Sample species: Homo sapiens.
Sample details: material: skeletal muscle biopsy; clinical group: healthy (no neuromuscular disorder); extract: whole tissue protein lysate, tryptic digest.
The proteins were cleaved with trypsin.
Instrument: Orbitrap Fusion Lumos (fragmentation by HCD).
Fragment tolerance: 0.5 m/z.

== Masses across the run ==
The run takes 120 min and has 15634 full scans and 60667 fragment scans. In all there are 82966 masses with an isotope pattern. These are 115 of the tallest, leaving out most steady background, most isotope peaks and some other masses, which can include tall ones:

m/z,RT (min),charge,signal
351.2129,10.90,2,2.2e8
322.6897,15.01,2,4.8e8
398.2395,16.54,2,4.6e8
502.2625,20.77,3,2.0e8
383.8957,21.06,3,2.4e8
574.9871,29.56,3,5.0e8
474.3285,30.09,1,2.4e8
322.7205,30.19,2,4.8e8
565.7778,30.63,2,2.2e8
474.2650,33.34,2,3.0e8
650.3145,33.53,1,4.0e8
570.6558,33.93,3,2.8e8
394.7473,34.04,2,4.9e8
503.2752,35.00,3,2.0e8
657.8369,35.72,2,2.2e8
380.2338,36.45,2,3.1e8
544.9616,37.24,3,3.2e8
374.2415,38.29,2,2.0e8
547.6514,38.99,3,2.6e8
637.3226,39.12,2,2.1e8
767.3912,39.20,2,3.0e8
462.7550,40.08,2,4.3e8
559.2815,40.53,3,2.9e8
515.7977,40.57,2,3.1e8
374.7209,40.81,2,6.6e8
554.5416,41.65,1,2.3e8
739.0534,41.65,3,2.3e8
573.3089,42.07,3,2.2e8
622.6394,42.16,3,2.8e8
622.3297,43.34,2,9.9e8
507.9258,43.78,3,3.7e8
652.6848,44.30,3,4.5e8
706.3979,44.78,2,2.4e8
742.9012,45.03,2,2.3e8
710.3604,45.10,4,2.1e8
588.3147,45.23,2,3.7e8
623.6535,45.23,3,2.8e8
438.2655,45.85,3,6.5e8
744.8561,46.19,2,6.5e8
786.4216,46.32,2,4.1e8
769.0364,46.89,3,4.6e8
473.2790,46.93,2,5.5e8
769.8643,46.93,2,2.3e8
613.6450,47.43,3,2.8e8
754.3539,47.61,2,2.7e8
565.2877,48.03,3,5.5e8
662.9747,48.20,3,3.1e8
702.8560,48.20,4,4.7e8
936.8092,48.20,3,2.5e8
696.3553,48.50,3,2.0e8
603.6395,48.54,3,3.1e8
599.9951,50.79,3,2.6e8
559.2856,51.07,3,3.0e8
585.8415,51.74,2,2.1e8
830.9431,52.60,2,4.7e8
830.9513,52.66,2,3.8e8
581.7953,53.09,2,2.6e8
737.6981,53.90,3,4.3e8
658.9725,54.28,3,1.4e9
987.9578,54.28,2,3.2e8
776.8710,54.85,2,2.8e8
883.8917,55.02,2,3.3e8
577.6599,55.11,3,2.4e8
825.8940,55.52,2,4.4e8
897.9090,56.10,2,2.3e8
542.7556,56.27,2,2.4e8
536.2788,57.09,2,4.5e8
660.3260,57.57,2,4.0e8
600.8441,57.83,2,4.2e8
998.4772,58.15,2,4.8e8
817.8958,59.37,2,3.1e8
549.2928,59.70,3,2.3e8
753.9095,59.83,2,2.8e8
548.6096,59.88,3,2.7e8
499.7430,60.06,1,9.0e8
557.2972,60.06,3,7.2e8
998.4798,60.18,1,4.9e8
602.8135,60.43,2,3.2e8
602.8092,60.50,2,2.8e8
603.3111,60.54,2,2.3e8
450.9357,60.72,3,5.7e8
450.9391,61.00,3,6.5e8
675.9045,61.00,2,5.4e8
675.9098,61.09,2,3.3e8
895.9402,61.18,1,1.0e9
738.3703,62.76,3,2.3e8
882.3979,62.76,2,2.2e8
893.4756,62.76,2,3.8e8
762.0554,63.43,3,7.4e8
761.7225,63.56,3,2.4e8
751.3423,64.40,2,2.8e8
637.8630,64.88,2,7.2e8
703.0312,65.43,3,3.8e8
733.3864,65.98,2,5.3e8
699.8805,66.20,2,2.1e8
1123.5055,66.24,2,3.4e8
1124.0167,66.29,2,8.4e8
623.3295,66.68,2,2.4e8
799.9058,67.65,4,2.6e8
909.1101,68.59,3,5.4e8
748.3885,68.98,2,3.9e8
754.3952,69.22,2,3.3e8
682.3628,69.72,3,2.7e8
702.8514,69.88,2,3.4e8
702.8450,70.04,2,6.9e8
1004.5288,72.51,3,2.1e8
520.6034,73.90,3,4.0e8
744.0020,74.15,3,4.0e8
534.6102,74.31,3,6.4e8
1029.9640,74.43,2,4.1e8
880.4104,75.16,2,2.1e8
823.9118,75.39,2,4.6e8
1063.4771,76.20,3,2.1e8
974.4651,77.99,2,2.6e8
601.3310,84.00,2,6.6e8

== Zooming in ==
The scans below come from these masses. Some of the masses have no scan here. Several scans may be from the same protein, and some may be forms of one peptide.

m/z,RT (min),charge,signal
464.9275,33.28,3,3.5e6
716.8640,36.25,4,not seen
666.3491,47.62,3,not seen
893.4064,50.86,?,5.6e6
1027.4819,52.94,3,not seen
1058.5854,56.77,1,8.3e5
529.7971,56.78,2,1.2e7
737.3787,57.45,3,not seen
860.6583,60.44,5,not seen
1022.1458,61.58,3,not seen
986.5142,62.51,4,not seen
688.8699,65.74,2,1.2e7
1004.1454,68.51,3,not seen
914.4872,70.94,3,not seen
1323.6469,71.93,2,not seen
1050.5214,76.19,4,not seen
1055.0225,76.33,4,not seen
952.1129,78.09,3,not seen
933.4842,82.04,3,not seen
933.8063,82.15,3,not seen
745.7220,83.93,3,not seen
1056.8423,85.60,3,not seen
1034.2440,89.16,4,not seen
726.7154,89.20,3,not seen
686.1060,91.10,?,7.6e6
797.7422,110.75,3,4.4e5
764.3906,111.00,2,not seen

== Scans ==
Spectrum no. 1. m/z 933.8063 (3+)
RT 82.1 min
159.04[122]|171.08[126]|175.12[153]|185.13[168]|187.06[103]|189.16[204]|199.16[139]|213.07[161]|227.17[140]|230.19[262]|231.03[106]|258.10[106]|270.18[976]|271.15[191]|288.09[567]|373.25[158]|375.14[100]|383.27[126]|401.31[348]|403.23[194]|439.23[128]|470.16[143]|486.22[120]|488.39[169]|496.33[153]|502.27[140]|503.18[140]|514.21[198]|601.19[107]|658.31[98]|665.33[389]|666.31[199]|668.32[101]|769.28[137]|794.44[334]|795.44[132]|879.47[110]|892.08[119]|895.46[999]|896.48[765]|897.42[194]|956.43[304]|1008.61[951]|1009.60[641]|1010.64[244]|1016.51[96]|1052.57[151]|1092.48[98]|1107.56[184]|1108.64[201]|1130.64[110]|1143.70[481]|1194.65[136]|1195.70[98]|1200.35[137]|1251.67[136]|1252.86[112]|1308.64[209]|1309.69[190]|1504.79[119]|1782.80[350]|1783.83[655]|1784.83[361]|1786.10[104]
Candidate peptides: unknown

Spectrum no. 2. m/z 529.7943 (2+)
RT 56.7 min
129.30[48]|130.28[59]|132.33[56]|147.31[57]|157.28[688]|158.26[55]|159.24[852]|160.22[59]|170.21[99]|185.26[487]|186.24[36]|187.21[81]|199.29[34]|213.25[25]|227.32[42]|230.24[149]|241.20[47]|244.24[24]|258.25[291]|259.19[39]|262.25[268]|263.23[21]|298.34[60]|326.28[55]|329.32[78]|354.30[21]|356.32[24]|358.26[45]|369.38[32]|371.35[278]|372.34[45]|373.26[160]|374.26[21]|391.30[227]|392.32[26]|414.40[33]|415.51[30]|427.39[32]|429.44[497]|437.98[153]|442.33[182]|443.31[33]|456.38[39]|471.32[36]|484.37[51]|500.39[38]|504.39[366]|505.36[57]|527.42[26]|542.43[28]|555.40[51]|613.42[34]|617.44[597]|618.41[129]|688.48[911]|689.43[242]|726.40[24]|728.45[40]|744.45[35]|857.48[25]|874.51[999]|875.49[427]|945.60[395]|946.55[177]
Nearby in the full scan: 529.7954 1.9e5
Candidate peptides:
* LAWALIEDK (confidence 90%)
From: Titin (TTN, Q8WZ42)
Annotation: 129.30 [y1-H2O], 130.28 [y1-NH3], 147.31 [y1], 157.28 [a2], 159.24 [imm W], 185.26 [b2], 244.24 [y2-H2O], 262.25 [y2], 371.35 [b3], 372.34 [b3 isotope], 373.26 [y3-H2O], 391.30 [y3], 392.32 [y3 isotope], 437.98 [y7^2], 442.33 [b4], 443.31 [b4 isotope], 504.39 [y4], 505.36 [y4 isotope], 527.42 [a5], 555.40 [b5], 617.44 [y5], 618.41 [y5 isotope], 688.48 [y6], 689.43 [y6 isotope], 857.48 [y7-NH3], 874.51 [y7], 875.49 [y7 isotope], 945.60 [y8], 946.55 [y8 isotope]

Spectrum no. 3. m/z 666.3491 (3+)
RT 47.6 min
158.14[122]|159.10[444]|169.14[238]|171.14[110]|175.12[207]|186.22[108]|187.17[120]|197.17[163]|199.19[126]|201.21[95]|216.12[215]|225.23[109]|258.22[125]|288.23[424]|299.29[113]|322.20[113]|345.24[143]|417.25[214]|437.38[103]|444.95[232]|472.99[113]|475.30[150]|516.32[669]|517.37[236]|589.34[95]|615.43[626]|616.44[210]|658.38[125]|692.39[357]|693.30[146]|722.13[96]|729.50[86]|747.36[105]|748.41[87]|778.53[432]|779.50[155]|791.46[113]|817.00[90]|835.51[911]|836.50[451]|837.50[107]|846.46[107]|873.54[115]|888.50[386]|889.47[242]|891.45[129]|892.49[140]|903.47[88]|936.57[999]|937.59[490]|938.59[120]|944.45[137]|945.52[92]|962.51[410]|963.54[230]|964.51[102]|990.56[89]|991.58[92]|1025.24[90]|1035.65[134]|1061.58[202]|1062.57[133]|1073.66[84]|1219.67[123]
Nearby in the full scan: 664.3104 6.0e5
Candidate peptides:
* SKPVYDGGSAVTGYVVEIR (confidence 99%)
From: Titin (TTN, Q8WZ42)
Annotation: 158.14 [y1-NH3], 175.12 [y1], 199.19 [b2-NH3], 216.12 [b2], 288.23 [y2], 417.25 [y3], 437.38 [b9-H2O^2], 472.99 [b10-H2O^2], 516.32 [y4], 517.37 [y4 isotope], 615.43 [y5], 616.44 [y5 isotope], 747.36 [b7], 778.53 [y6], 779.50 [y6 isotope], 835.51 [y7], 836.50 [y7 isotope], 846.46 [b17-H2O^2], 891.45 [b9], 936.57 [y8], 937.59 [y8 isotope], 944.45 [b10-H2O], 945.52 [b10-H2O isotope], 962.51 [b10], 963.54 [b10 isotope], 1035.65 [y9], 1061.58 [b11], 1062.57 [b11 isotope], 1219.67 [b13]

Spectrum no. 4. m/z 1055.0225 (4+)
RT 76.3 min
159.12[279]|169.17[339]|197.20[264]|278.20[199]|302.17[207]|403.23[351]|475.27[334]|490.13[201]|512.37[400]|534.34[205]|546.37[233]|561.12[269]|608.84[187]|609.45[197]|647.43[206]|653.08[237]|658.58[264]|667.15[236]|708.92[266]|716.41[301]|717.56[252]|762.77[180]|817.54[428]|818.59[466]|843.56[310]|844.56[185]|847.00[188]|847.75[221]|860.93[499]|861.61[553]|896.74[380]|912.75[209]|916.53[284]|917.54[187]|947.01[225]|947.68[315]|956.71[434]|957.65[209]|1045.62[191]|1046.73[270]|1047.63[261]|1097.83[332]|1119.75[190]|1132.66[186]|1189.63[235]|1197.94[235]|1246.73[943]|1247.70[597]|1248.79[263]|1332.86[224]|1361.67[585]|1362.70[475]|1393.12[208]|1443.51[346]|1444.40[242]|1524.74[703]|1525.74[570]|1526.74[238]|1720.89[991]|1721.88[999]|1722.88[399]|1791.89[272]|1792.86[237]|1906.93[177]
Candidate peptides:
* IPGPPGKPVIYNVTSDGMSLTWDAPVYDGGSEVTGFHVEK (confidence 99%)
From: Titin (TTN, Q8WZ42)
Annotation: 159.12 [imm W], 512.37 [y4], 647.43 [b7], 667.15 [b13^2], 716.41 [y6], 817.54 [y7], 818.59 [b16^2], 843.56 [b9], 844.56 [b9 isotope], 847.00 [b17^2], 860.93 [y16^2], 861.61 [y24^3], 896.74 [y17^2], 912.75 [b18^2], 916.53 [y8], 917.54 [y8 isotope], 956.71 [b10], 957.65 [b10 isotope], 1045.62 [y9], 1097.83 [y20^2], 1119.75 [b11], 1132.66 [y10], 1189.63 [y11], 1197.94 [y22^2], 1246.73 [y12], 1247.70 [y12 isotope], 1332.86 [b13], 1361.67 [y13], 1362.70 [y13 isotope], 1393.12 [y26^2], 1443.51 [y27^2], 1524.74 [y14], 1525.74 [y14 isotope], 1720.89 [y16], 1721.88 [y16 isotope], 1791.89 [y17], 1792.86 [y17 isotope], 1906.93 [y18]

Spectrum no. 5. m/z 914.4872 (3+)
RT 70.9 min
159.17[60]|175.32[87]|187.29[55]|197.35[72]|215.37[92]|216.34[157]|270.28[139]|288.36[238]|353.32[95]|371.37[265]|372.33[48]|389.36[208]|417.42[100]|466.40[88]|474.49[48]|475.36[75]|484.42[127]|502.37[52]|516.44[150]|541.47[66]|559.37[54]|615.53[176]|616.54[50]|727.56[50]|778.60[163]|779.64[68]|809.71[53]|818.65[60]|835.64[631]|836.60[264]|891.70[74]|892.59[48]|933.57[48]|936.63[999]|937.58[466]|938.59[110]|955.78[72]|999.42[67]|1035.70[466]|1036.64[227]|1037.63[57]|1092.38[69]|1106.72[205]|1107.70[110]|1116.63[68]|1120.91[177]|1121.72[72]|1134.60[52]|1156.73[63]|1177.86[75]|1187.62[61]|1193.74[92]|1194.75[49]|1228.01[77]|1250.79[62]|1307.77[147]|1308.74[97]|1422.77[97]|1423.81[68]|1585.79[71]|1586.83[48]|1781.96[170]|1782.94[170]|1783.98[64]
Relative to scan 3, the neutral mass is about 744.41 Da heavier. The peaks in common include scan 3's y2, y3, y4, y5, y6, y7, y8 and y9.
Candidate peptides:
* SSITLGWSKPVYDGGSAVTGYVVEIR (confidence 90%)
From: Titin (TTN, Q8WZ42)
Annotation: 159.17 [imm W], 175.32 [y1], 270.28 [b3-H2O or y2-H2O], 288.36 [y2], 371.37 [b4-H2O], 372.33 [b4-H2O isotope], 389.36 [b4], 417.42 [y3], 474.49 [a5], 484.42 [b5-H2O], 502.37 [b5], 516.44 [y4], 541.47 [b6-H2O], 559.37 [b6], 615.53 [y5], 616.54 [y5 isotope], 727.56 [b7-H2O], 778.60 [y6], 779.64 [y6 isotope], 809.71 [b16-H2O^2], 835.64 [y7], 836.60 [y7 isotope], 891.70 [y17^2], 936.63 [y8], 937.58 [y8 isotope], 955.78 [y18^2], 999.42 [y19^2], 1035.70 [y9], 1036.64 [y9 isotope], 1092.38 [y20^2], 1106.72 [y10], 1107.70 [y10 isotope], 1120.91 [y21^2], 1156.73 [b11], 1193.74 [y11], 1194.75 [y11 isotope], 1250.79 [y12], 1307.77 [y13], 1308.74 [y13 isotope], 1422.77 [y14], 1423.81 [y14 isotope], 1585.79 [y15], 1586.83 [y15 isotope], 1781.96 [y17], 1782.94 [y17 isotope]

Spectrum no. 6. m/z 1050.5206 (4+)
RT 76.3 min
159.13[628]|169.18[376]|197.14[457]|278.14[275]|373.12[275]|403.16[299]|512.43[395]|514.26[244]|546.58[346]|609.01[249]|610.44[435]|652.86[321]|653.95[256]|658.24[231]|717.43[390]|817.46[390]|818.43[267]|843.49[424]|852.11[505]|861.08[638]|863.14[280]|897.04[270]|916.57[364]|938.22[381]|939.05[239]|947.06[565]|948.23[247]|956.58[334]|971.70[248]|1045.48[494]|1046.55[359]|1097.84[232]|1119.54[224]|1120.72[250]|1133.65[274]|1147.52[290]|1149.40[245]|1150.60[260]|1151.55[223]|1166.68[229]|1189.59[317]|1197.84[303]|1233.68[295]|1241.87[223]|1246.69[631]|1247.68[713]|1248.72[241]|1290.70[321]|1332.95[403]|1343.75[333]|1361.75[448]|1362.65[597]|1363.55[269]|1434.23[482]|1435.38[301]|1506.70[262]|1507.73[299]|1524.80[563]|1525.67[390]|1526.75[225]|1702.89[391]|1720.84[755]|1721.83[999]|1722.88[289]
Candidate peptides:
* IPGPPGKPVIYNVTSD(-h2o)GMSLTWDAPVYDGGSEVTGFHVEK (confidence 30%)
* IPGPPGKPVIYNVT(-h2o)SDGMSLTWDAPVYDGGSEVTGFHVEK (confidence 20%)
* IPGPPGKPVIYNVTSDGMS(-h2o)LTWDAPVYDGGSEVTGFHVEK (confidence 20%)
* IPGPPGKPVIYNVTS(-h2o)DGMSLTWDAPVYDGGSEVTGFHVEK (confidence 10%)
* something unlisted (confidence 20%)
Same sequence; the site is what is uncertain.
From: Titin (TTN, Q8WZ42), if the peptide is right
Annotation (first sequence): 159.13 [imm W], 373.12 [b8^2], 512.43 [y4], 717.43 [b14^2], 817.46 [y7], 843.49 [b9], 861.08 [y16^2], 916.57 [y8], 947.06 [b19^2], 956.58 [b10], 1045.48 [y9], 1046.55 [y9 isotope], 1097.84 [y20^2], 1119.54 [b11], 1147.52 [b22^2], 1189.59 [y11], 1197.84 [y22^2], 1233.68 [b12], 1246.69 [y12], 1332.95 [b13], 1361.75 [y13], 1434.23 [y27^2], 1506.70 [y14-H2O], 1507.73 [y14-NH3], 1524.80 [y14], 1525.67 [y14 isotope], 1720.84 [y16], 1721.83 [y16 isotope]

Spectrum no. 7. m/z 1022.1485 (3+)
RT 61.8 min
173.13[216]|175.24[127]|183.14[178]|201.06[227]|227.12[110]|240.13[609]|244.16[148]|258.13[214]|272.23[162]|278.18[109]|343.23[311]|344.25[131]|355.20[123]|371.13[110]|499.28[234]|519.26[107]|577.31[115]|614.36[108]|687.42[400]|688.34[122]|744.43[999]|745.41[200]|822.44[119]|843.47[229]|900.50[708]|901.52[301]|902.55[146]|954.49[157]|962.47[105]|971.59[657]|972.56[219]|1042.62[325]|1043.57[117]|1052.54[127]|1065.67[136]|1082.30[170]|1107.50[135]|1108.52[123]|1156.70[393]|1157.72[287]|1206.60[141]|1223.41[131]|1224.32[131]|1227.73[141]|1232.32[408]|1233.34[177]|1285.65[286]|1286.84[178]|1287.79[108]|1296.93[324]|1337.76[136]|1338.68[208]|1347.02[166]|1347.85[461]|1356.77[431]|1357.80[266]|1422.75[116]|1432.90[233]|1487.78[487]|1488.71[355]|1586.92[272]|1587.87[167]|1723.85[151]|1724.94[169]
Candidate peptides:
* VTGLTEGN(deam)EYEFHVMAENAAGVGPASGISR (confidence 60%)
* VTGLTEGNEYEFHVMAEN(deam)AAGVGPASGISR (confidence 15%)
* VTGLTEGNEYEFHVMAENAAGVGPASGISR as its M+1 isotope (confidence 5%)
* something unlisted (confidence 20%)
From: Titin (TTN, Q8WZ42)
Annotation (first sequence): 173.13 [a2], 175.24 [y1], 183.14 [b2-H2O], 201.06 [b2], 240.13 [b3-H2O], 244.16 [y2-H2O], 258.13 [b3], 343.23 [a4], 371.13 [b4], 519.26 [y5], 687.42 [y7], 688.34 [y7 isotope], 744.43 [y8], 745.41 [y8 isotope], 822.44 [y24^3], 843.47 [y9], 900.50 [y10], 901.52 [y10 isotope], 954.49 [y11-NH3], 971.59 [y11], 972.56 [y11 isotope], 1042.62 [y12], 1043.57 [y12 isotope], 1082.30 [y21^2], 1156.70 [y13], 1157.72 [y13 isotope], 1232.32 [y24^2], 1285.65 [y14], 1286.84 [y14 isotope], 1296.93 [y25^2], 1338.68 [y15-H2O or y26-H2O^2], 1347.85 [y26^2], 1356.77 [y15], 1357.80 [y15 isotope], 1432.90 [y28^2], 1487.78 [y16], 1488.71 [y16 isotope], 1586.92 [y17], 1587.87 [y17 isotope], 1723.85 [y18], 1724.94 [y18 isotope]

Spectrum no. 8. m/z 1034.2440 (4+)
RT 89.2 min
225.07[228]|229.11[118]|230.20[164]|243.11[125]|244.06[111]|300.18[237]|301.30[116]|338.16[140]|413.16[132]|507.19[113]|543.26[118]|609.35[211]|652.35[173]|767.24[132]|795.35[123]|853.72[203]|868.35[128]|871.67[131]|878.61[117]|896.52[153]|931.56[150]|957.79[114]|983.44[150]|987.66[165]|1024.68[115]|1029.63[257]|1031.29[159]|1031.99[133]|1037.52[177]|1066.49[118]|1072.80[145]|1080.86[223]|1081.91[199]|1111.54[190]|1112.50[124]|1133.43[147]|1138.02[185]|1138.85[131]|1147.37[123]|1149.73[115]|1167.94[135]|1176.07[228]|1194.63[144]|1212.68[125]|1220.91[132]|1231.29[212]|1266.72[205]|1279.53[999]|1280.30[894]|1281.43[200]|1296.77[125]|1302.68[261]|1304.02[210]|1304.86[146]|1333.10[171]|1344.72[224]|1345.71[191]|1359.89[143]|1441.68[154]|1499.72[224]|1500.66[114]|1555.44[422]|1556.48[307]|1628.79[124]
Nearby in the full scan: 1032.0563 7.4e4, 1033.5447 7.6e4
Candidate peptides:
* HSISLAWTKPMYDGGTDIVGYVLEMQEKDTDQWYR as its M+1 isotope (confidence 70%)
* HSISLAWTKPMYDGGTDIVGYVLEMQ(deam)EKDTDQWYR (confidence 5%)
* something unlisted (confidence 25%)
Deamidation and a 13C precursor both add about 1 Da.
From: Titin (TTN, Q8WZ42), if the peptide is right
Annotation (first sequence): 225.07 [b2], 338.16 [y2 or b3], 609.35 [b6], 652.35 [y4], 767.24 [y5], 795.35 [b7], 868.35 [y6], 896.52 [b8], 983.44 [y7], 987.66 [b18^2], 1024.68 [b9], 1029.63 [parent-H2O^4], 1080.86 [y17^2], 1111.54 [y8], 1112.50 [y8 isotope], 1138.02 [b21-H2O^2], 1147.37 [b21^2], 1194.63 [y19^2], 1359.89 [y23^2], 1499.72 [y11], 1500.66 [y11 isotope], 1555.44 [y26^2], 1628.79 [y12]

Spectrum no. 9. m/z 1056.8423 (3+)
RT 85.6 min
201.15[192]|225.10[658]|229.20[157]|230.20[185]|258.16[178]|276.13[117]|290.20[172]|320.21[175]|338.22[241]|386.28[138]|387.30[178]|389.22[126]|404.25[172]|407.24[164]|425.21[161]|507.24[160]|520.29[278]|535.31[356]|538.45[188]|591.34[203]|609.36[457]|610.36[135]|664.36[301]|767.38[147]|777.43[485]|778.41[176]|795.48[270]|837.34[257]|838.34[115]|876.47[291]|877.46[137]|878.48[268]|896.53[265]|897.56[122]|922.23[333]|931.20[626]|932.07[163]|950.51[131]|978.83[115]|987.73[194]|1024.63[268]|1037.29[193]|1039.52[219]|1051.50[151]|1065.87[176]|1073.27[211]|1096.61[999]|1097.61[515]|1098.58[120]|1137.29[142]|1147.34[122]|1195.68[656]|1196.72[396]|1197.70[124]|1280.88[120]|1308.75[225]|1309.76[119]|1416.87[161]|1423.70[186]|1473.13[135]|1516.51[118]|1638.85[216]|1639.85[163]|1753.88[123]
Candidate peptides:
* HSISLAWTKPMYDGGTDIVGYVLEMQEK (confidence 90%)
From: Titin (TTN, Q8WZ42)
Annotation: 225.10 [b2], 258.16 [y2-H2O], 276.13 [y2], 320.21 [b3-H2O], 338.22 [b3], 386.28 [y3-H2O], 387.30 [y3-NH3], 389.22 [y6^2 or b7-H2O^2], 404.25 [y3], 407.24 [b4-H2O], 425.21 [b4], 520.29 [b5-H2O or y8^2], 535.31 [y4], 538.45 [b5], 591.34 [b6-H2O], 609.36 [b6], 610.36 [b6 isotope], 664.36 [y5], 777.43 [y6], 778.41 [y6 isotope], 795.48 [b7], 876.47 [y7], 878.48 [b8-H2O], 896.53 [b8], 897.56 [b8 isotope], 922.23 [b17-H2O^2 or b25^3], 931.20 [b17^2], 987.73 [b18^2], 1024.63 [b9 or y18^2], 1037.29 [b19^2], 1039.52 [y8], 1065.87 [b20^2], 1073.27 [y19^2], 1096.61 [y9], 1097.61 [y9 isotope], 1137.29 [y20^2], 1147.34 [b21^2], 1195.68 [y10], 1280.88 [y22^2], 1308.75 [y11], 1309.76 [y11 isotope], 1423.70 [y12], 1473.13 [y26^2], 1516.51 [y27^2], 1638.85 [y15], 1639.85 [y15 isotope], 1753.88 [y16]

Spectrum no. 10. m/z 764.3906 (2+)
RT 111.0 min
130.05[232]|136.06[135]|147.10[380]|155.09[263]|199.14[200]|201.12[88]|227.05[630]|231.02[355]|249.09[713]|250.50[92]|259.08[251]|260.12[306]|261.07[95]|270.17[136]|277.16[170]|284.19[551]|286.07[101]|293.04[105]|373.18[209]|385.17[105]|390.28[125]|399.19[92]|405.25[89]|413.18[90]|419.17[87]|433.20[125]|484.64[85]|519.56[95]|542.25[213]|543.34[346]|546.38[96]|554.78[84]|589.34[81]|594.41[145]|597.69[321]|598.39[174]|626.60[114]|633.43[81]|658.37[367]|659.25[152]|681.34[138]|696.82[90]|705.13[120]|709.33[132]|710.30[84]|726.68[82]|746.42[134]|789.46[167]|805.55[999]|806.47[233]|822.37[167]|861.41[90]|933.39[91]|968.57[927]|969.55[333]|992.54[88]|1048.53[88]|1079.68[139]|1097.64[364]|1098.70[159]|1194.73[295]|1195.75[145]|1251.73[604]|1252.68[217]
Candidate peptides:
* EFGPEYFDGLIIK (confidence 99%)
From: Titin (TTN, Q8WZ42)
Annotation: 130.05 [y1-NH3], 136.06 [imm Y], 147.10 [y1], 249.09 [a2], 259.08 [b2-H2O], 260.12 [y2], 277.16 [b2], 373.18 [y3], 413.18 [b4-H2O], 542.25 [b5-H2O], 543.34 [y5], 597.69 [y10^2], 626.60 [y11^2], 658.37 [y6], 659.25 [y6 isotope], 805.55 [y7], 806.47 [y7 isotope], 968.57 [y8], 969.55 [y8 isotope], 1079.68 [y9-H2O], 1097.64 [y9], 1098.70 [y9 isotope], 1194.73 [y10], 1195.75 [y10 isotope], 1251.73 [y11], 1252.68 [y11 isotope]

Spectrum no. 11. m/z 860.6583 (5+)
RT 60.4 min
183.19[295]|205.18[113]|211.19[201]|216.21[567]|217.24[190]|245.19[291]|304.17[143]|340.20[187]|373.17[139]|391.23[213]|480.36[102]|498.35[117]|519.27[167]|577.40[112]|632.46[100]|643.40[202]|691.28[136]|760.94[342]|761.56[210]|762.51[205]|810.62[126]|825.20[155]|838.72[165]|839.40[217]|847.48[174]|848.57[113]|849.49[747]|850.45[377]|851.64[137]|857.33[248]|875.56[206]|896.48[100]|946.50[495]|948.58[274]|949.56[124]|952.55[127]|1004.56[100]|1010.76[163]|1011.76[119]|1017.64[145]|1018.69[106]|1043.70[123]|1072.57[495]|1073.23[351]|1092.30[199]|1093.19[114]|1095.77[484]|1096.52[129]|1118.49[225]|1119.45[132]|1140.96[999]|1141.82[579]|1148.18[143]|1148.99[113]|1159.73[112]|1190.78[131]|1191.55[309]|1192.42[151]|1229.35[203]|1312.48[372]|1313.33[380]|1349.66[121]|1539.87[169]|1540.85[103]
Candidate peptides:
* FGVSKPLESAPIIAEHPFVPPSAPTRPEVYHVSANAMSIR (confidence 99%)
From: Titin (TTN, Q8WZ42)
Annotation: 205.18 [b2], 304.17 [b3], 373.17 [b4-H2O], 391.23 [b4], 519.27 [b5], 577.40 [y5], 691.28 [y6], 760.94 [y21^3], 839.40 [b16^2], 849.49 [y8], 850.45 [y8 isotope], 857.33 [parent-H2O^5], 875.56 [y24^3], 948.58 [y9], 949.56 [y9 isotope], 1010.76 [b19^2], 1043.70 [y19^2], 1072.57 [b30^3], 1092.30 [y20^2], 1140.96 [y21^2], 1148.18 [y32^3], 1312.48 [y24^2], 1539.87 [b15], 1540.85 [b15 isotope]

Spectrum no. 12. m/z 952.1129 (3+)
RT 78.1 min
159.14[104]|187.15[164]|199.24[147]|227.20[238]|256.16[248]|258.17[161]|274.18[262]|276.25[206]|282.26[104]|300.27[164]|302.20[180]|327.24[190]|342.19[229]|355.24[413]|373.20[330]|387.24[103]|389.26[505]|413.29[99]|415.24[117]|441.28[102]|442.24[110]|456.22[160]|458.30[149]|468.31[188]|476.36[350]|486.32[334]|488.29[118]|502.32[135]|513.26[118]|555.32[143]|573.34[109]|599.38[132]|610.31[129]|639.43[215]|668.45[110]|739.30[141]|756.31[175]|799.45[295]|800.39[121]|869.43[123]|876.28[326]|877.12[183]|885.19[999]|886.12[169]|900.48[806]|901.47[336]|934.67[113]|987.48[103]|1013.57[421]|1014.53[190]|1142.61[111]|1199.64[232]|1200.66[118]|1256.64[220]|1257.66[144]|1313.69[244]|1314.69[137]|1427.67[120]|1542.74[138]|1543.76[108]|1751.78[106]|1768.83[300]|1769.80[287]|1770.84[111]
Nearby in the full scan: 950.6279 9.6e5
Candidate peptides:
* ADSVILSWDVPEDNGGGEITC(cam)YSIEK (confidence 99%)
From: Titin (TTN, Q8WZ42)
Annotation: 159.14 [imm W], 187.15 [b2], 256.16 [b3-H2O], 258.17 [y2-H2O], 274.18 [b3], 276.25 [y2], 300.27 [b6^2], 355.24 [b4-H2O], 373.20 [b4], 389.26 [y3], 458.30 [y4-H2O or a5], 468.31 [b5-H2O], 476.36 [y4], 486.32 [b5], 599.38 [b6], 639.43 [y5], 668.45 [b7-H2O], 799.45 [y6], 800.39 [y6 isotope], 885.19 [y16^2], 900.48 [y7], 901.47 [y7 isotope], 934.67 [y17^2], 987.48 [b9], 1013.57 [y8], 1014.53 [y8 isotope], 1142.61 [y9], 1199.64 [y10], 1200.66 [y10 isotope], 1256.64 [y11], 1257.66 [y11 isotope], 1313.69 [y12], 1314.69 [y12 isotope], 1427.67 [y13 or b13], 1542.74 [y14], 1543.76 [y14 isotope], 1751.78 [y16-NH3], 1768.83 [y16], 1769.80 [y16 isotope]

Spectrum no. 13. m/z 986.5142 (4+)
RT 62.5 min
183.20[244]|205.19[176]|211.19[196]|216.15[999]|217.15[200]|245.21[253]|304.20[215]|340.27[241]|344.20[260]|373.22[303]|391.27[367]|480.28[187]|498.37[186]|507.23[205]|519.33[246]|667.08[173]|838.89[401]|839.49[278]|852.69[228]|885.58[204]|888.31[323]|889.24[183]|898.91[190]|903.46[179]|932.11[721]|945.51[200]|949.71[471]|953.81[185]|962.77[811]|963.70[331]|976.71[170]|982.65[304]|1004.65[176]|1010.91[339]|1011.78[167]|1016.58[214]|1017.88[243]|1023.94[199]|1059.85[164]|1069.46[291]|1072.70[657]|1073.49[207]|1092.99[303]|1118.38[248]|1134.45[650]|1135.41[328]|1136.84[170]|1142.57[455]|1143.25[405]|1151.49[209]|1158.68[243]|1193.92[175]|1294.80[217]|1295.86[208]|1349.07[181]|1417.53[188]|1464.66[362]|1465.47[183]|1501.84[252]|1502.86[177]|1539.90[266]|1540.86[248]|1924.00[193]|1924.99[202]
Against scan 11, this peptide measures about 356.23 Da lighter. Recurring here: scan 11's b2, b3, b4, b5, b15 and b19^2. Shifted by that mass, divided by the ion's charge: that scan's y21^2 to 962.77 (y18^2 here), y24^2 to 1134.45 (y21^2 here).
Candidate peptides:
* FGVSKPLESAPIIAEHPFVPPSAPTRPEVYHVSANAM (confidence 90%)
From: Titin (TTN, Q8WZ42)
Annotation: 205.19 [b2], 304.20 [b3], 373.22 [b4-H2O], 391.27 [b4], 519.33 [b5], 838.89 [b16^2], 945.51 [b9], 962.77 [y18^2], 976.71 [y27^3], 1010.91 [b19^2], 1016.58 [b10], 1072.70 [y30^3 or b30^3], 1134.45 [y21^2], 1151.49 [b22^2], 1464.66 [y27^2], 1539.90 [b15], 1540.86 [b15 isotope], 1924.00 [y18], 1924.99 [y18 isotope]

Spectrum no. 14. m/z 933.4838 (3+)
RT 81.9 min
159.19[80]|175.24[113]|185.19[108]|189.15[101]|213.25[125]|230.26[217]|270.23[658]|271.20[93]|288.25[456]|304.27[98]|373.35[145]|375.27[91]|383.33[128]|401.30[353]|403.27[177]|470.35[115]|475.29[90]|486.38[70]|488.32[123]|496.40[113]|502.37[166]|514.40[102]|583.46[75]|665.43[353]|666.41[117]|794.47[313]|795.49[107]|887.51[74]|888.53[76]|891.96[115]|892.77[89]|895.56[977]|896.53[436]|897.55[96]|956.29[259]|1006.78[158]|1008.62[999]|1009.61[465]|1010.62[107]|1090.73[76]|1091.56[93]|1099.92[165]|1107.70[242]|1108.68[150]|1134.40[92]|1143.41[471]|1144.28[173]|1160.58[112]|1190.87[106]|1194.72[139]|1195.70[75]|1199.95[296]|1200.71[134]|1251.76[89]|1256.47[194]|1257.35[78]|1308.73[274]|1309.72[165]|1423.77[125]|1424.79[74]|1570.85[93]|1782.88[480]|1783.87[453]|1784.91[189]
Candidate peptides:
* TSVILSWTKPDFDGGSVITEYVVER (confidence 99%)
From: Titin (TTN, Q8WZ42)
Annotation: 159.19 [imm W], 175.24 [y1], 189.15 [b2], 270.23 [b3-H2O], 288.25 [b3], 304.27 [y2], 373.35 [a4], 383.33 [b4-H2O], 401.30 [b4], 403.27 [y3], 486.38 [a5], 496.40 [b5-H2O], 502.37 [y4], 514.40 [b5], 583.46 [b6-H2O], 665.43 [y5], 666.41 [y5 isotope], 794.47 [y6], 795.49 [y6 isotope], 888.53 [b8], 891.96 [y16^2], 895.56 [y7], 896.53 [y7 isotope], 956.29 [y17^2], 1006.78 [y18^2], 1008.62 [y8], 1009.61 [y8 isotope], 1099.92 [y19^2], 1107.70 [y9], 1108.68 [y9 isotope], 1143.41 [y20^2], 1190.87 [y21-H2O^2], 1194.72 [y10], 1195.70 [y10 isotope], 1199.95 [y21^2], 1251.76 [y11], 1256.47 [y22^2], 1308.73 [y12], 1309.72 [y12 isotope], 1423.77 [y13], 1424.79 [y13 isotope], 1570.85 [y14], 1782.88 [y16], 1783.87 [y16 isotope]

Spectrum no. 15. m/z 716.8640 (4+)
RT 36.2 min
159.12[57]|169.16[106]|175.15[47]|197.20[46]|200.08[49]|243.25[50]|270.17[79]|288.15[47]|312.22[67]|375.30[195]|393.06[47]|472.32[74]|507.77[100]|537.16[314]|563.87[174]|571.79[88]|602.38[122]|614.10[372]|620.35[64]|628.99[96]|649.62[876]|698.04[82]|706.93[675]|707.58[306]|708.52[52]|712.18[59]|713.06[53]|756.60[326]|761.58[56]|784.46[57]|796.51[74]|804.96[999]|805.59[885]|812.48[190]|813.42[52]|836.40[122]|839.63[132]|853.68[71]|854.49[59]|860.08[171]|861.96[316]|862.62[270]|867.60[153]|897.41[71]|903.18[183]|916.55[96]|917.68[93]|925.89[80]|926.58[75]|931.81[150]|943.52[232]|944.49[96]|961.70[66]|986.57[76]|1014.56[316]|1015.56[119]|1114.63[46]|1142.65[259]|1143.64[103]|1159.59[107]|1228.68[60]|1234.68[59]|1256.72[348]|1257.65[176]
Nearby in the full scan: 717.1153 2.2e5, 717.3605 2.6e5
Candidate peptides:
* ASEASRPIMAQNPVDAPGRPEVTDVTR (confidence 99%)
From: Titin (TTN, Q8WZ42)
Annotation: 159.12 [b2], 175.15 [y1], 270.17 [b3-H2O], 288.15 [b3], 375.30 [y3], 507.77 [b10^2], 537.16 [y15^3 or y9^2], 571.79 [b11^2], 602.38 [b6], 614.10 [y11^2], 628.99 [b12^2], 649.62 [y12^2], 698.04 [y13-H2O^2], 706.93 [y13^2], 756.60 [y14^2], 804.96 [y15^2], 812.48 [b8], 813.42 [b8 isotope], 836.40 [y23^3], 861.96 [y16^2], 903.18 [y25^3], 916.55 [y8], 943.52 [b9], 944.49 [b9 isotope], 961.70 [y18^2], 986.57 [a10], 1014.56 [b10], 1015.56 [b10 isotope], 1114.63 [a11], 1142.65 [b11], 1143.64 [b11 isotope], 1228.68 [a12], 1256.72 [b12], 1257.65 [b12 isotope]

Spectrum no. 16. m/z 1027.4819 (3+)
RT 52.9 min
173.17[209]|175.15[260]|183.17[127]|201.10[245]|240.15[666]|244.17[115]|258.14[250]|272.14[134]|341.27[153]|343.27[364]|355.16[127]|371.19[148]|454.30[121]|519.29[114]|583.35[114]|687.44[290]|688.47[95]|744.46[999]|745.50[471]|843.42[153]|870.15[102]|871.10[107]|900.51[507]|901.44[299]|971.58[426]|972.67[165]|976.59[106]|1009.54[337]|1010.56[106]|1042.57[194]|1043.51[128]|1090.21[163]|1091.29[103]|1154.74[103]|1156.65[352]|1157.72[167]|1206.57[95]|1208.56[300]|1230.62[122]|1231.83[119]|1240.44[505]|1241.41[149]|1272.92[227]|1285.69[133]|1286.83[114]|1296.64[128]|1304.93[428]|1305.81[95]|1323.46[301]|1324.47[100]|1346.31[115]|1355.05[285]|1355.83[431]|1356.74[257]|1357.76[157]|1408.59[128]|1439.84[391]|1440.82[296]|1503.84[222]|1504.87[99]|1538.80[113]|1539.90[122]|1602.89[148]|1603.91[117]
Candidate peptides:
* VTGLTEGN(deam)EYEFHVM(ox)AENAAGVGPASGISR (confidence 65%)
* VTGLTEGNEYEFHVM(ox)AEN(deam)AAGVGPASGISR (confidence 25%)
* something unlisted (confidence 10%)
Same sequence; the site is what is uncertain.
From: Titin (TTN, Q8WZ42)
Annotation (first sequence): 173.17 [a2], 175.15 [y1], 183.17 [b2-H2O], 201.10 [b2], 240.15 [b3-H2O], 244.17 [y2-H2O], 258.14 [b3], 343.27 [a4], 371.19 [b4], 454.30 [b5-H2O], 519.29 [y5], 583.35 [b6-H2O], 687.44 [y7], 688.47 [y7 isotope], 744.46 [y8], 745.50 [y8 isotope], 843.42 [y9], 900.51 [y10], 901.44 [y10 isotope], 971.58 [y11], 972.67 [y11 isotope], 1042.57 [y12], 1043.51 [y12 isotope], 1090.21 [y21^2], 1154.74 [y22^2], 1156.65 [y13], 1157.72 [y13 isotope], 1240.44 [y24^2], 1285.69 [y14], 1286.83 [y14 isotope], 1304.93 [y25^2], 1355.83 [y26^2], 1503.84 [y16], 1504.87 [y16 isotope], 1602.89 [y17], 1603.91 [y17 isotope]

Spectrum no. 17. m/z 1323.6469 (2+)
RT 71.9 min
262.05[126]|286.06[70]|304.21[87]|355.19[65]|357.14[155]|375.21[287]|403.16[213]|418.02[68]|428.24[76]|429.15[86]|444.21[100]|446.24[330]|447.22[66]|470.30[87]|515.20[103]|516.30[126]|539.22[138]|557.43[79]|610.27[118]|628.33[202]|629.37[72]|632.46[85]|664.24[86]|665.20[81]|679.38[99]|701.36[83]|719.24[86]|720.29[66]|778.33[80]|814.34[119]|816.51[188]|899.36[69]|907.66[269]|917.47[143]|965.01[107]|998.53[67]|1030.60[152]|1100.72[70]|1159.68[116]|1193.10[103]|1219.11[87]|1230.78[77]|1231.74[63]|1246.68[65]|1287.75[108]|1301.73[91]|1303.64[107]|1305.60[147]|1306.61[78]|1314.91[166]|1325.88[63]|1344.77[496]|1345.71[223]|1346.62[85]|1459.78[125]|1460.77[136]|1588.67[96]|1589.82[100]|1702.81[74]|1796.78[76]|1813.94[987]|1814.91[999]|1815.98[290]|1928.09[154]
Candidate peptides:
* C(cam)TLAWSLPQEDGGAEITHYIVER as its M+1 isotope (confidence 99%)
From: Titin (TTN, Q8WZ42)
Annotation: 262.05 [b2], 286.06 [y2-H2O], 304.21 [y2], 357.14 [b3-H2O], 375.21 [b3], 403.16 [y3], 428.24 [b4-H2O], 446.24 [b4], 447.22 [b4 isotope], 516.30 [y4], 632.46 [b5], 679.38 [y5], 701.36 [b6-H2O], 719.24 [b6], 814.34 [b7-H2O], 816.51 [y6], 907.66 [y16^2], 917.47 [y7], 998.53 [y18-H2O^2], 1030.60 [y8], 1100.72 [y19^2], 1159.68 [y9], 1230.78 [y10], 1231.74 [y10 isotope], 1287.75 [y11], 1301.73 [b11], 1344.77 [y12], 1345.71 [y12 isotope], 1459.78 [y13], 1460.77 [y13 isotope], 1588.67 [y14], 1589.82 [y14 isotope], 1796.78 [y16-NH3], 1813.94 [y16], 1814.91 [y16 isotope]

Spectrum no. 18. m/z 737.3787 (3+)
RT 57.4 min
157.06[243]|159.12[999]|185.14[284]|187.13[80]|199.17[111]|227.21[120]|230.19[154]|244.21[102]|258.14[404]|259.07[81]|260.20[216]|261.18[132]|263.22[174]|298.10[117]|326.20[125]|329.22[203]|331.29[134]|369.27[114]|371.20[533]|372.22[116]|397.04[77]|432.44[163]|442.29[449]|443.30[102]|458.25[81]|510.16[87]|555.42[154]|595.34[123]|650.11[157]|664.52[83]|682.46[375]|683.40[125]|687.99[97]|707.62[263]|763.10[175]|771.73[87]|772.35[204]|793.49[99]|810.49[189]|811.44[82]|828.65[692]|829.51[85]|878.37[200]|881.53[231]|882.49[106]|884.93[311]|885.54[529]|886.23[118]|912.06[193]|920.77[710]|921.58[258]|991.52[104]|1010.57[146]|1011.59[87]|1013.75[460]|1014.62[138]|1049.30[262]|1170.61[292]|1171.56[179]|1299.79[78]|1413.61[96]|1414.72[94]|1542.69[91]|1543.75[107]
Relative to scan 2, the neutral mass is about 1151.54 Da heavier. Shared peaks include that scan's b2, b3, b4 and b5. Moved by the same mass, divided by the ion's charge: scan 2's y2 to 1413.61 (y12 here), y3 to 1542.69 (y13 here), y7^2 to 1013.75 (y17^2 here).
Candidate peptides:
* LAWALIEDKC(cam)EAQSYTAIK (confidence 99%)
From: Titin (TTN, Q8WZ42)
Annotation: 159.12 [imm W], 185.14 [b2], 260.20 [y2], 331.29 [y3], 371.20 [b3], 372.22 [b3 isotope], 397.04 [y7-H2O^2], 432.44 [y4], 442.29 [b4], 443.30 [b4 isotope], 555.42 [b5], 595.34 [y5], 650.11 [y11^2], 682.46 [y6], 683.40 [y6 isotope], 707.62 [y12^2], 763.10 [y13-H2O^2], 772.35 [y13^2], 793.49 [y7-NH3], 810.49 [y7], 811.44 [y7 isotope], 828.65 [y14^2], 881.53 [y8], 882.49 [y8 isotope], 884.93 [y15^2], 920.77 [y16^2], 1010.57 [y9], 1011.59 [y9 isotope], 1013.75 [y17^2], 1049.30 [y18^2], 1170.61 [y10], 1171.56 [y10 isotope], 1413.61 [y12], 1414.72 [y12 isotope], 1542.69 [y13], 1543.75 [y13 isotope]

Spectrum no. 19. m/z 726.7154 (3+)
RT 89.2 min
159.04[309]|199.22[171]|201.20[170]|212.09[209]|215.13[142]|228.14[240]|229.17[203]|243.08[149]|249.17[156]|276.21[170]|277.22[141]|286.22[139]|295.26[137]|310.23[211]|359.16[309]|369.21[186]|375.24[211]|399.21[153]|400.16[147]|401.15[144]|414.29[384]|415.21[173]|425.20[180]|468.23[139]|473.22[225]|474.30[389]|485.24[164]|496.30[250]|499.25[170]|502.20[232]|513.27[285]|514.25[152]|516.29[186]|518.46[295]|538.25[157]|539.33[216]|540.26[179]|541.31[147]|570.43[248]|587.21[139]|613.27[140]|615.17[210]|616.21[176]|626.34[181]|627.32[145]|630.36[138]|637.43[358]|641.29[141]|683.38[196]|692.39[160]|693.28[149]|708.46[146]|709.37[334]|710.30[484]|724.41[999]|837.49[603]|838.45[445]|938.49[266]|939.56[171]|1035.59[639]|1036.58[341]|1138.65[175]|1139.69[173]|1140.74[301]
Candidate peptides:
* LNWVIVEGECPTLSYVVTR (confidence 99%)
From: Titin (TTN, Q8WZ42)
Annotation: 159.04 [imm W], 228.14 [b2], 276.21 [y2], 375.24 [y3], 414.29 [b3], 474.30 [y4], 496.30 [b4-NH3], 513.27 [b4], 518.46 [y9^2], 626.34 [b5], 637.43 [y5], 708.46 [b6-NH3], 724.41 [y6], 837.49 [y7], 938.49 [y8], 939.56 [y8 isotope], 1035.59 [y9], 1036.58 [y9 isotope], 1138.65 [y10]

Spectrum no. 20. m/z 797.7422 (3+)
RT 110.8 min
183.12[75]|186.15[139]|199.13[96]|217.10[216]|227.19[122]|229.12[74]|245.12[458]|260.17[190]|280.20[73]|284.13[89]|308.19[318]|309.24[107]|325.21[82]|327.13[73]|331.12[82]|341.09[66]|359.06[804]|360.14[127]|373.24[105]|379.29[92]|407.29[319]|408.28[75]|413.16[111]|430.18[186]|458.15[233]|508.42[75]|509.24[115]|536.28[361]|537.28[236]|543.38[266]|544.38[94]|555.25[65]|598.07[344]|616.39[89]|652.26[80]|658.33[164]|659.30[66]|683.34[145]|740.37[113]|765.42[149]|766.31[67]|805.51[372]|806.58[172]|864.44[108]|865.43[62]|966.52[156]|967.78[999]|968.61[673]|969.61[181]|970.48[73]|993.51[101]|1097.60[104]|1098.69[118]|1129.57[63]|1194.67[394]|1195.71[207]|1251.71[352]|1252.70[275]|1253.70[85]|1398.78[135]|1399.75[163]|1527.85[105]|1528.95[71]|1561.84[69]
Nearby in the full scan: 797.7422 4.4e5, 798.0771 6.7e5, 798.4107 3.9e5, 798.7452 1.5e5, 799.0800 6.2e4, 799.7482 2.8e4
Against scan 10, this peptide measures about 863.44 Da heavier. Recurring here: that scan's y5, y6, y7, y8, y9, y10, y10^2 and y11.
Candidate peptides:
* DENVPPIVEFGPEYFDGLIIK (confidence 99%)
From: Titin (TTN, Q8WZ42)
Annotation: 217.10 [a2], 245.12 [b2], 260.17 [y2], 331.12 [a3], 341.09 [b3-H2O], 359.06 [b3], 360.14 [b3 isotope], 373.24 [y3], 430.18 [a4], 458.15 [b4], 543.38 [y5], 544.38 [y5 isotope], 555.25 [b5], 598.07 [y10^2], 652.26 [b6], 658.33 [y6], 659.30 [y6 isotope], 765.42 [b7], 766.31 [b7 isotope], 805.51 [y7], 806.58 [y7 isotope], 864.44 [b8], 865.43 [b8 isotope], 967.78 [y17^2], 968.61 [y8], 969.61 [y8 isotope], 993.51 [b9], 1097.60 [y9], 1129.57 [y20-H2O^2], 1194.67 [y10], 1195.71 [y10 isotope], 1251.71 [y11], 1252.70 [y11 isotope], 1398.78 [y12], 1527.85 [y13], 1528.95 [y13 isotope]

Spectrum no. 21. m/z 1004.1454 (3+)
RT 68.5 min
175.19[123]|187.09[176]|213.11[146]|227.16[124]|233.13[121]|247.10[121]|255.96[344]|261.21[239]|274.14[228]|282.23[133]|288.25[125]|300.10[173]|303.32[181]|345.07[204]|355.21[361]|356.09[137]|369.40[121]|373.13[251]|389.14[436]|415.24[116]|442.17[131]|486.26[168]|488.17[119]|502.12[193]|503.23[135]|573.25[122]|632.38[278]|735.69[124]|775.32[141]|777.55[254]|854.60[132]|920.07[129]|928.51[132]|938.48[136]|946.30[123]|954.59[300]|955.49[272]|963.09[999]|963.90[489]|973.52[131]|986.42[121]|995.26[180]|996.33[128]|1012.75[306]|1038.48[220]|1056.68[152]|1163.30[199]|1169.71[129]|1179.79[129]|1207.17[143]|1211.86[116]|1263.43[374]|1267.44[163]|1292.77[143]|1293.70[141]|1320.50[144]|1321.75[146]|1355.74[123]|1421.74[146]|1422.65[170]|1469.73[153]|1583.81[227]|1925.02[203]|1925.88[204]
Relative to scan 12, the neutral mass is about 156.10 Da heavier. Shared peaks include that scan's b2, b3, b4 and b5. Moved by the same mass: that scan's y4 to 632.38 (y5 here), y6 to 955.49 (y7 here), y7 to 1056.68 (y8 here), y8 to 1169.71 (y9 here), y10 to 1355.74 (y11 here).
Candidate peptides:
* ADSVILSWDVPEDNGGGEITC(cam)YSIEKR (confidence 99%)
From: Titin (TTN, Q8WZ42)
Annotation: 175.19 [y1], 187.09 [b2], 274.14 [b3], 303.32 [y2], 355.21 [b4-H2O], 373.13 [b4], 415.24 [y3-NH3], 486.26 [b5], 632.38 [y5], 735.69 [y13^2], 777.55 [y6-H2O], 938.48 [y7-NH3], 955.49 [y7], 963.09 [y17^2], 1012.75 [y18^2], 1038.48 [y8-H2O], 1056.68 [y8], 1163.30 [y20^2], 1169.71 [y9], 1263.43 [y22^2], 1355.74 [y11], 1469.73 [y13], 1583.81 [y14], 1925.02 [y17], 1925.88 [y17 isotope]

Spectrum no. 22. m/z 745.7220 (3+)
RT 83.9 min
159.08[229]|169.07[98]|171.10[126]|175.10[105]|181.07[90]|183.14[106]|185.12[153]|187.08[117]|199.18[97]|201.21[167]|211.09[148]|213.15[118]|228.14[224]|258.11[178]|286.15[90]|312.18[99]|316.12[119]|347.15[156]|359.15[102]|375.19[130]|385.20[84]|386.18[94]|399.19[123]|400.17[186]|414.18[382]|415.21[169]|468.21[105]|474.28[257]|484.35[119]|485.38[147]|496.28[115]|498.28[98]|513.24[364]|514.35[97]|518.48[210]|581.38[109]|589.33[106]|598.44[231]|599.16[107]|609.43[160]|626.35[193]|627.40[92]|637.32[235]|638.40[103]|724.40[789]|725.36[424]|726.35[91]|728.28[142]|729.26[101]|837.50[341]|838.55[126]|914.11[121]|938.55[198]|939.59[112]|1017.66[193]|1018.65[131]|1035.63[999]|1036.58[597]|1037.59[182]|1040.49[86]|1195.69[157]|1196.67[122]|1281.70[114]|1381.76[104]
Against scan 19, the neutral mass is about 57.02 Da heavier. Shared peaks include that scan's y3, y4, y5, y6, y7, y8, y9 and y9^2. Moved by the same mass: that scan's y10 to 1195.69.
Candidate peptides:
* LNWVIVEGEC(cam)PTLSYVVTR (confidence 99%)
From: Titin (TTN, Q8WZ42)
Annotation: 159.08 [imm W], 175.10 [y1], 211.09 [b2-NH3], 228.14 [b2], 258.11 [y2-H2O], 375.19 [y3], 386.18 [a3], 414.18 [b3], 474.28 [y4], 496.28 [b4-NH3], 513.24 [b4], 514.35 [b4 isotope], 518.48 [y9^2], 589.33 [y10-H2O^2], 598.44 [y10^2], 626.35 [b5], 627.40 [b5 isotope], 637.32 [y5], 638.40 [y5 isotope], 724.40 [y6], 837.50 [y7], 838.55 [y7 isotope], 938.55 [y8], 939.59 [y8 isotope], 1035.63 [y9], 1036.58 [y9 isotope], 1040.49 [b9], 1195.69 [y10], 1196.67 [y10 isotope], 1381.76 [y12]

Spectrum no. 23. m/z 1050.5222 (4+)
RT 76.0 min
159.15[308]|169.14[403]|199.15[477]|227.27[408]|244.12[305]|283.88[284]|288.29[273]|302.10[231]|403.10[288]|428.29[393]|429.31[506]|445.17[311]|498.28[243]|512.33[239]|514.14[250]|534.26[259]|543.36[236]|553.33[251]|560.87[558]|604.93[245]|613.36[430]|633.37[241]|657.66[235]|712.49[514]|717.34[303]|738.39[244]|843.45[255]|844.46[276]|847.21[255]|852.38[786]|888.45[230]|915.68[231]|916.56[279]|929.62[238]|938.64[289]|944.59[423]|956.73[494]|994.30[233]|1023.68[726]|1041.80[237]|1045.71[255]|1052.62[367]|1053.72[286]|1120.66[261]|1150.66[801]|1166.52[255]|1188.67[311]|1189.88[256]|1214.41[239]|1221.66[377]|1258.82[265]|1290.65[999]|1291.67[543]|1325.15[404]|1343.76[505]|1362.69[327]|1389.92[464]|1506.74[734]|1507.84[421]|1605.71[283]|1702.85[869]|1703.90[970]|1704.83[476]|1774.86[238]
Candidate peptides:
* IPGPPGKPVIYNVTSDGMSLTWDAPVYD(-h2o)GGSEVTGFHVEK (confidence 25%)
* IPGPPGKPVIYNVTSDGMSLTWDAPVYDGGS(-h2o)EVTGFHVEK (confidence 5%)
* something unlisted (confidence 70%)
Same sequence; the site is what is uncertain.
From: Titin (TTN, Q8WZ42), if the peptide is right
Annotation (first sequence): 159.15 [imm W], 512.33 [y4], 717.34 [b14^2], 843.45 [b9], 847.21 [b17^2], 916.56 [y8], 938.64 [b10-H2O], 956.73 [b10 or y27^3], 1045.71 [y9], 1188.67 [y22^2], 1343.76 [y13], 1362.69 [y39^3], 1506.74 [y14], 1507.84 [y14 isotope], 1605.71 [y15], 1702.85 [y16], 1703.90 [y16 isotope]

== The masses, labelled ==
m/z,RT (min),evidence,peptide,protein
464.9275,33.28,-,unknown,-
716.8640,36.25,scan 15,ASEASRPIMAQNPVDAPGRPEVTDVTR,TTN
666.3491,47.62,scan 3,SKPVYDGGSAVTGYVVEIR,TTN
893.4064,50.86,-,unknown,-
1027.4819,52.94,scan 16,VTGLTEGN(deam)EYEFHVM(ox)AENAAGVGPASGISR (site uncertain),TTN
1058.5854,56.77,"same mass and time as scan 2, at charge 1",LAWALIEDK,TTN
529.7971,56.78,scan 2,LAWALIEDK,TTN
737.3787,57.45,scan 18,LAWALIEDKC(cam)EAQSYTAIK,TTN
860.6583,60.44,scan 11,FGVSKPLESAPIIAEHPFVPPSAPTRPEVYHVSANAMSIR,TTN
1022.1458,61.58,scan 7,VTGLTEGN(deam)EYEFHVMAENAAGVGPASGISR (modification uncertain),TTN
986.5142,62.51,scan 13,FGVSKPLESAPIIAEHPFVPPSAPTRPEVYHVSANAM,TTN
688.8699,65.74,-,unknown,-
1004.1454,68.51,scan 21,ADSVILSWDVPEDNGGGEITC(cam)YSIEKR,TTN
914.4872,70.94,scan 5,SSITLGWSKPVYDGGSAVTGYVVEIR,TTN
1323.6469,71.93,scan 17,C(cam)TLAWSLPQEDGGAEITHYIVER as its M+1 isotope,TTN
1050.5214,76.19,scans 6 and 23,IPGPPGKPVIYNVTSD(-h2o)GMSLTWDAPVYDGGSEVTGFHVEK (only a guess),"TTN, if the peptide is right"
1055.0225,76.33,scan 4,IPGPPGKPVIYNVTSDGMSLTWDAPVYDGGSEVTGFHVEK,TTN
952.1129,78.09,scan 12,ADSVILSWDVPEDNGGGEITC(cam)YSIEK,TTN
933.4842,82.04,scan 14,TSVILSWTKPDFDGGSVITEYVVER,TTN
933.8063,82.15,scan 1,unknown,-
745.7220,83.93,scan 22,LNWVIVEGEC(cam)PTLSYVVTR,TTN
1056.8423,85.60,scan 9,HSISLAWTKPMYDGGTDIVGYVLEMQEK,TTN
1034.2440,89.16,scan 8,HSISLAWTKPMYDGGTDIVGYVLEMQEKDTDQWYR as its M+1 isotope (uncertain),"TTN, if the peptide is right"
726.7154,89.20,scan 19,LNWVIVEGECPTLSYVVTR,TTN
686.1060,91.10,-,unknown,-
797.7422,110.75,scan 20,DENVPPIVEFGPEYFDGLIIK,TTN
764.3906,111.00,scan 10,EFGPEYFDGLIIK,TTN

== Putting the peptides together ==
- Scans 2, 3, 4, 5, 7, 9, 10, 11, 12, 13, 14, 15, 16, 17, 18, 19, 20, 21 and 22: 17 peptides of Titin (TTN, Q8WZ42). These scans cover residues 28108-28133, 28404-28428, 28598-28624, 28683-28722, 28878-28898, 29024-29042, 29141-29170, 29748-29787, 29853-29879, 30084-30106, 30112-30130 and 30283-30310 of its 34350 residues. Scans 6, 8 and 23 may belong here too.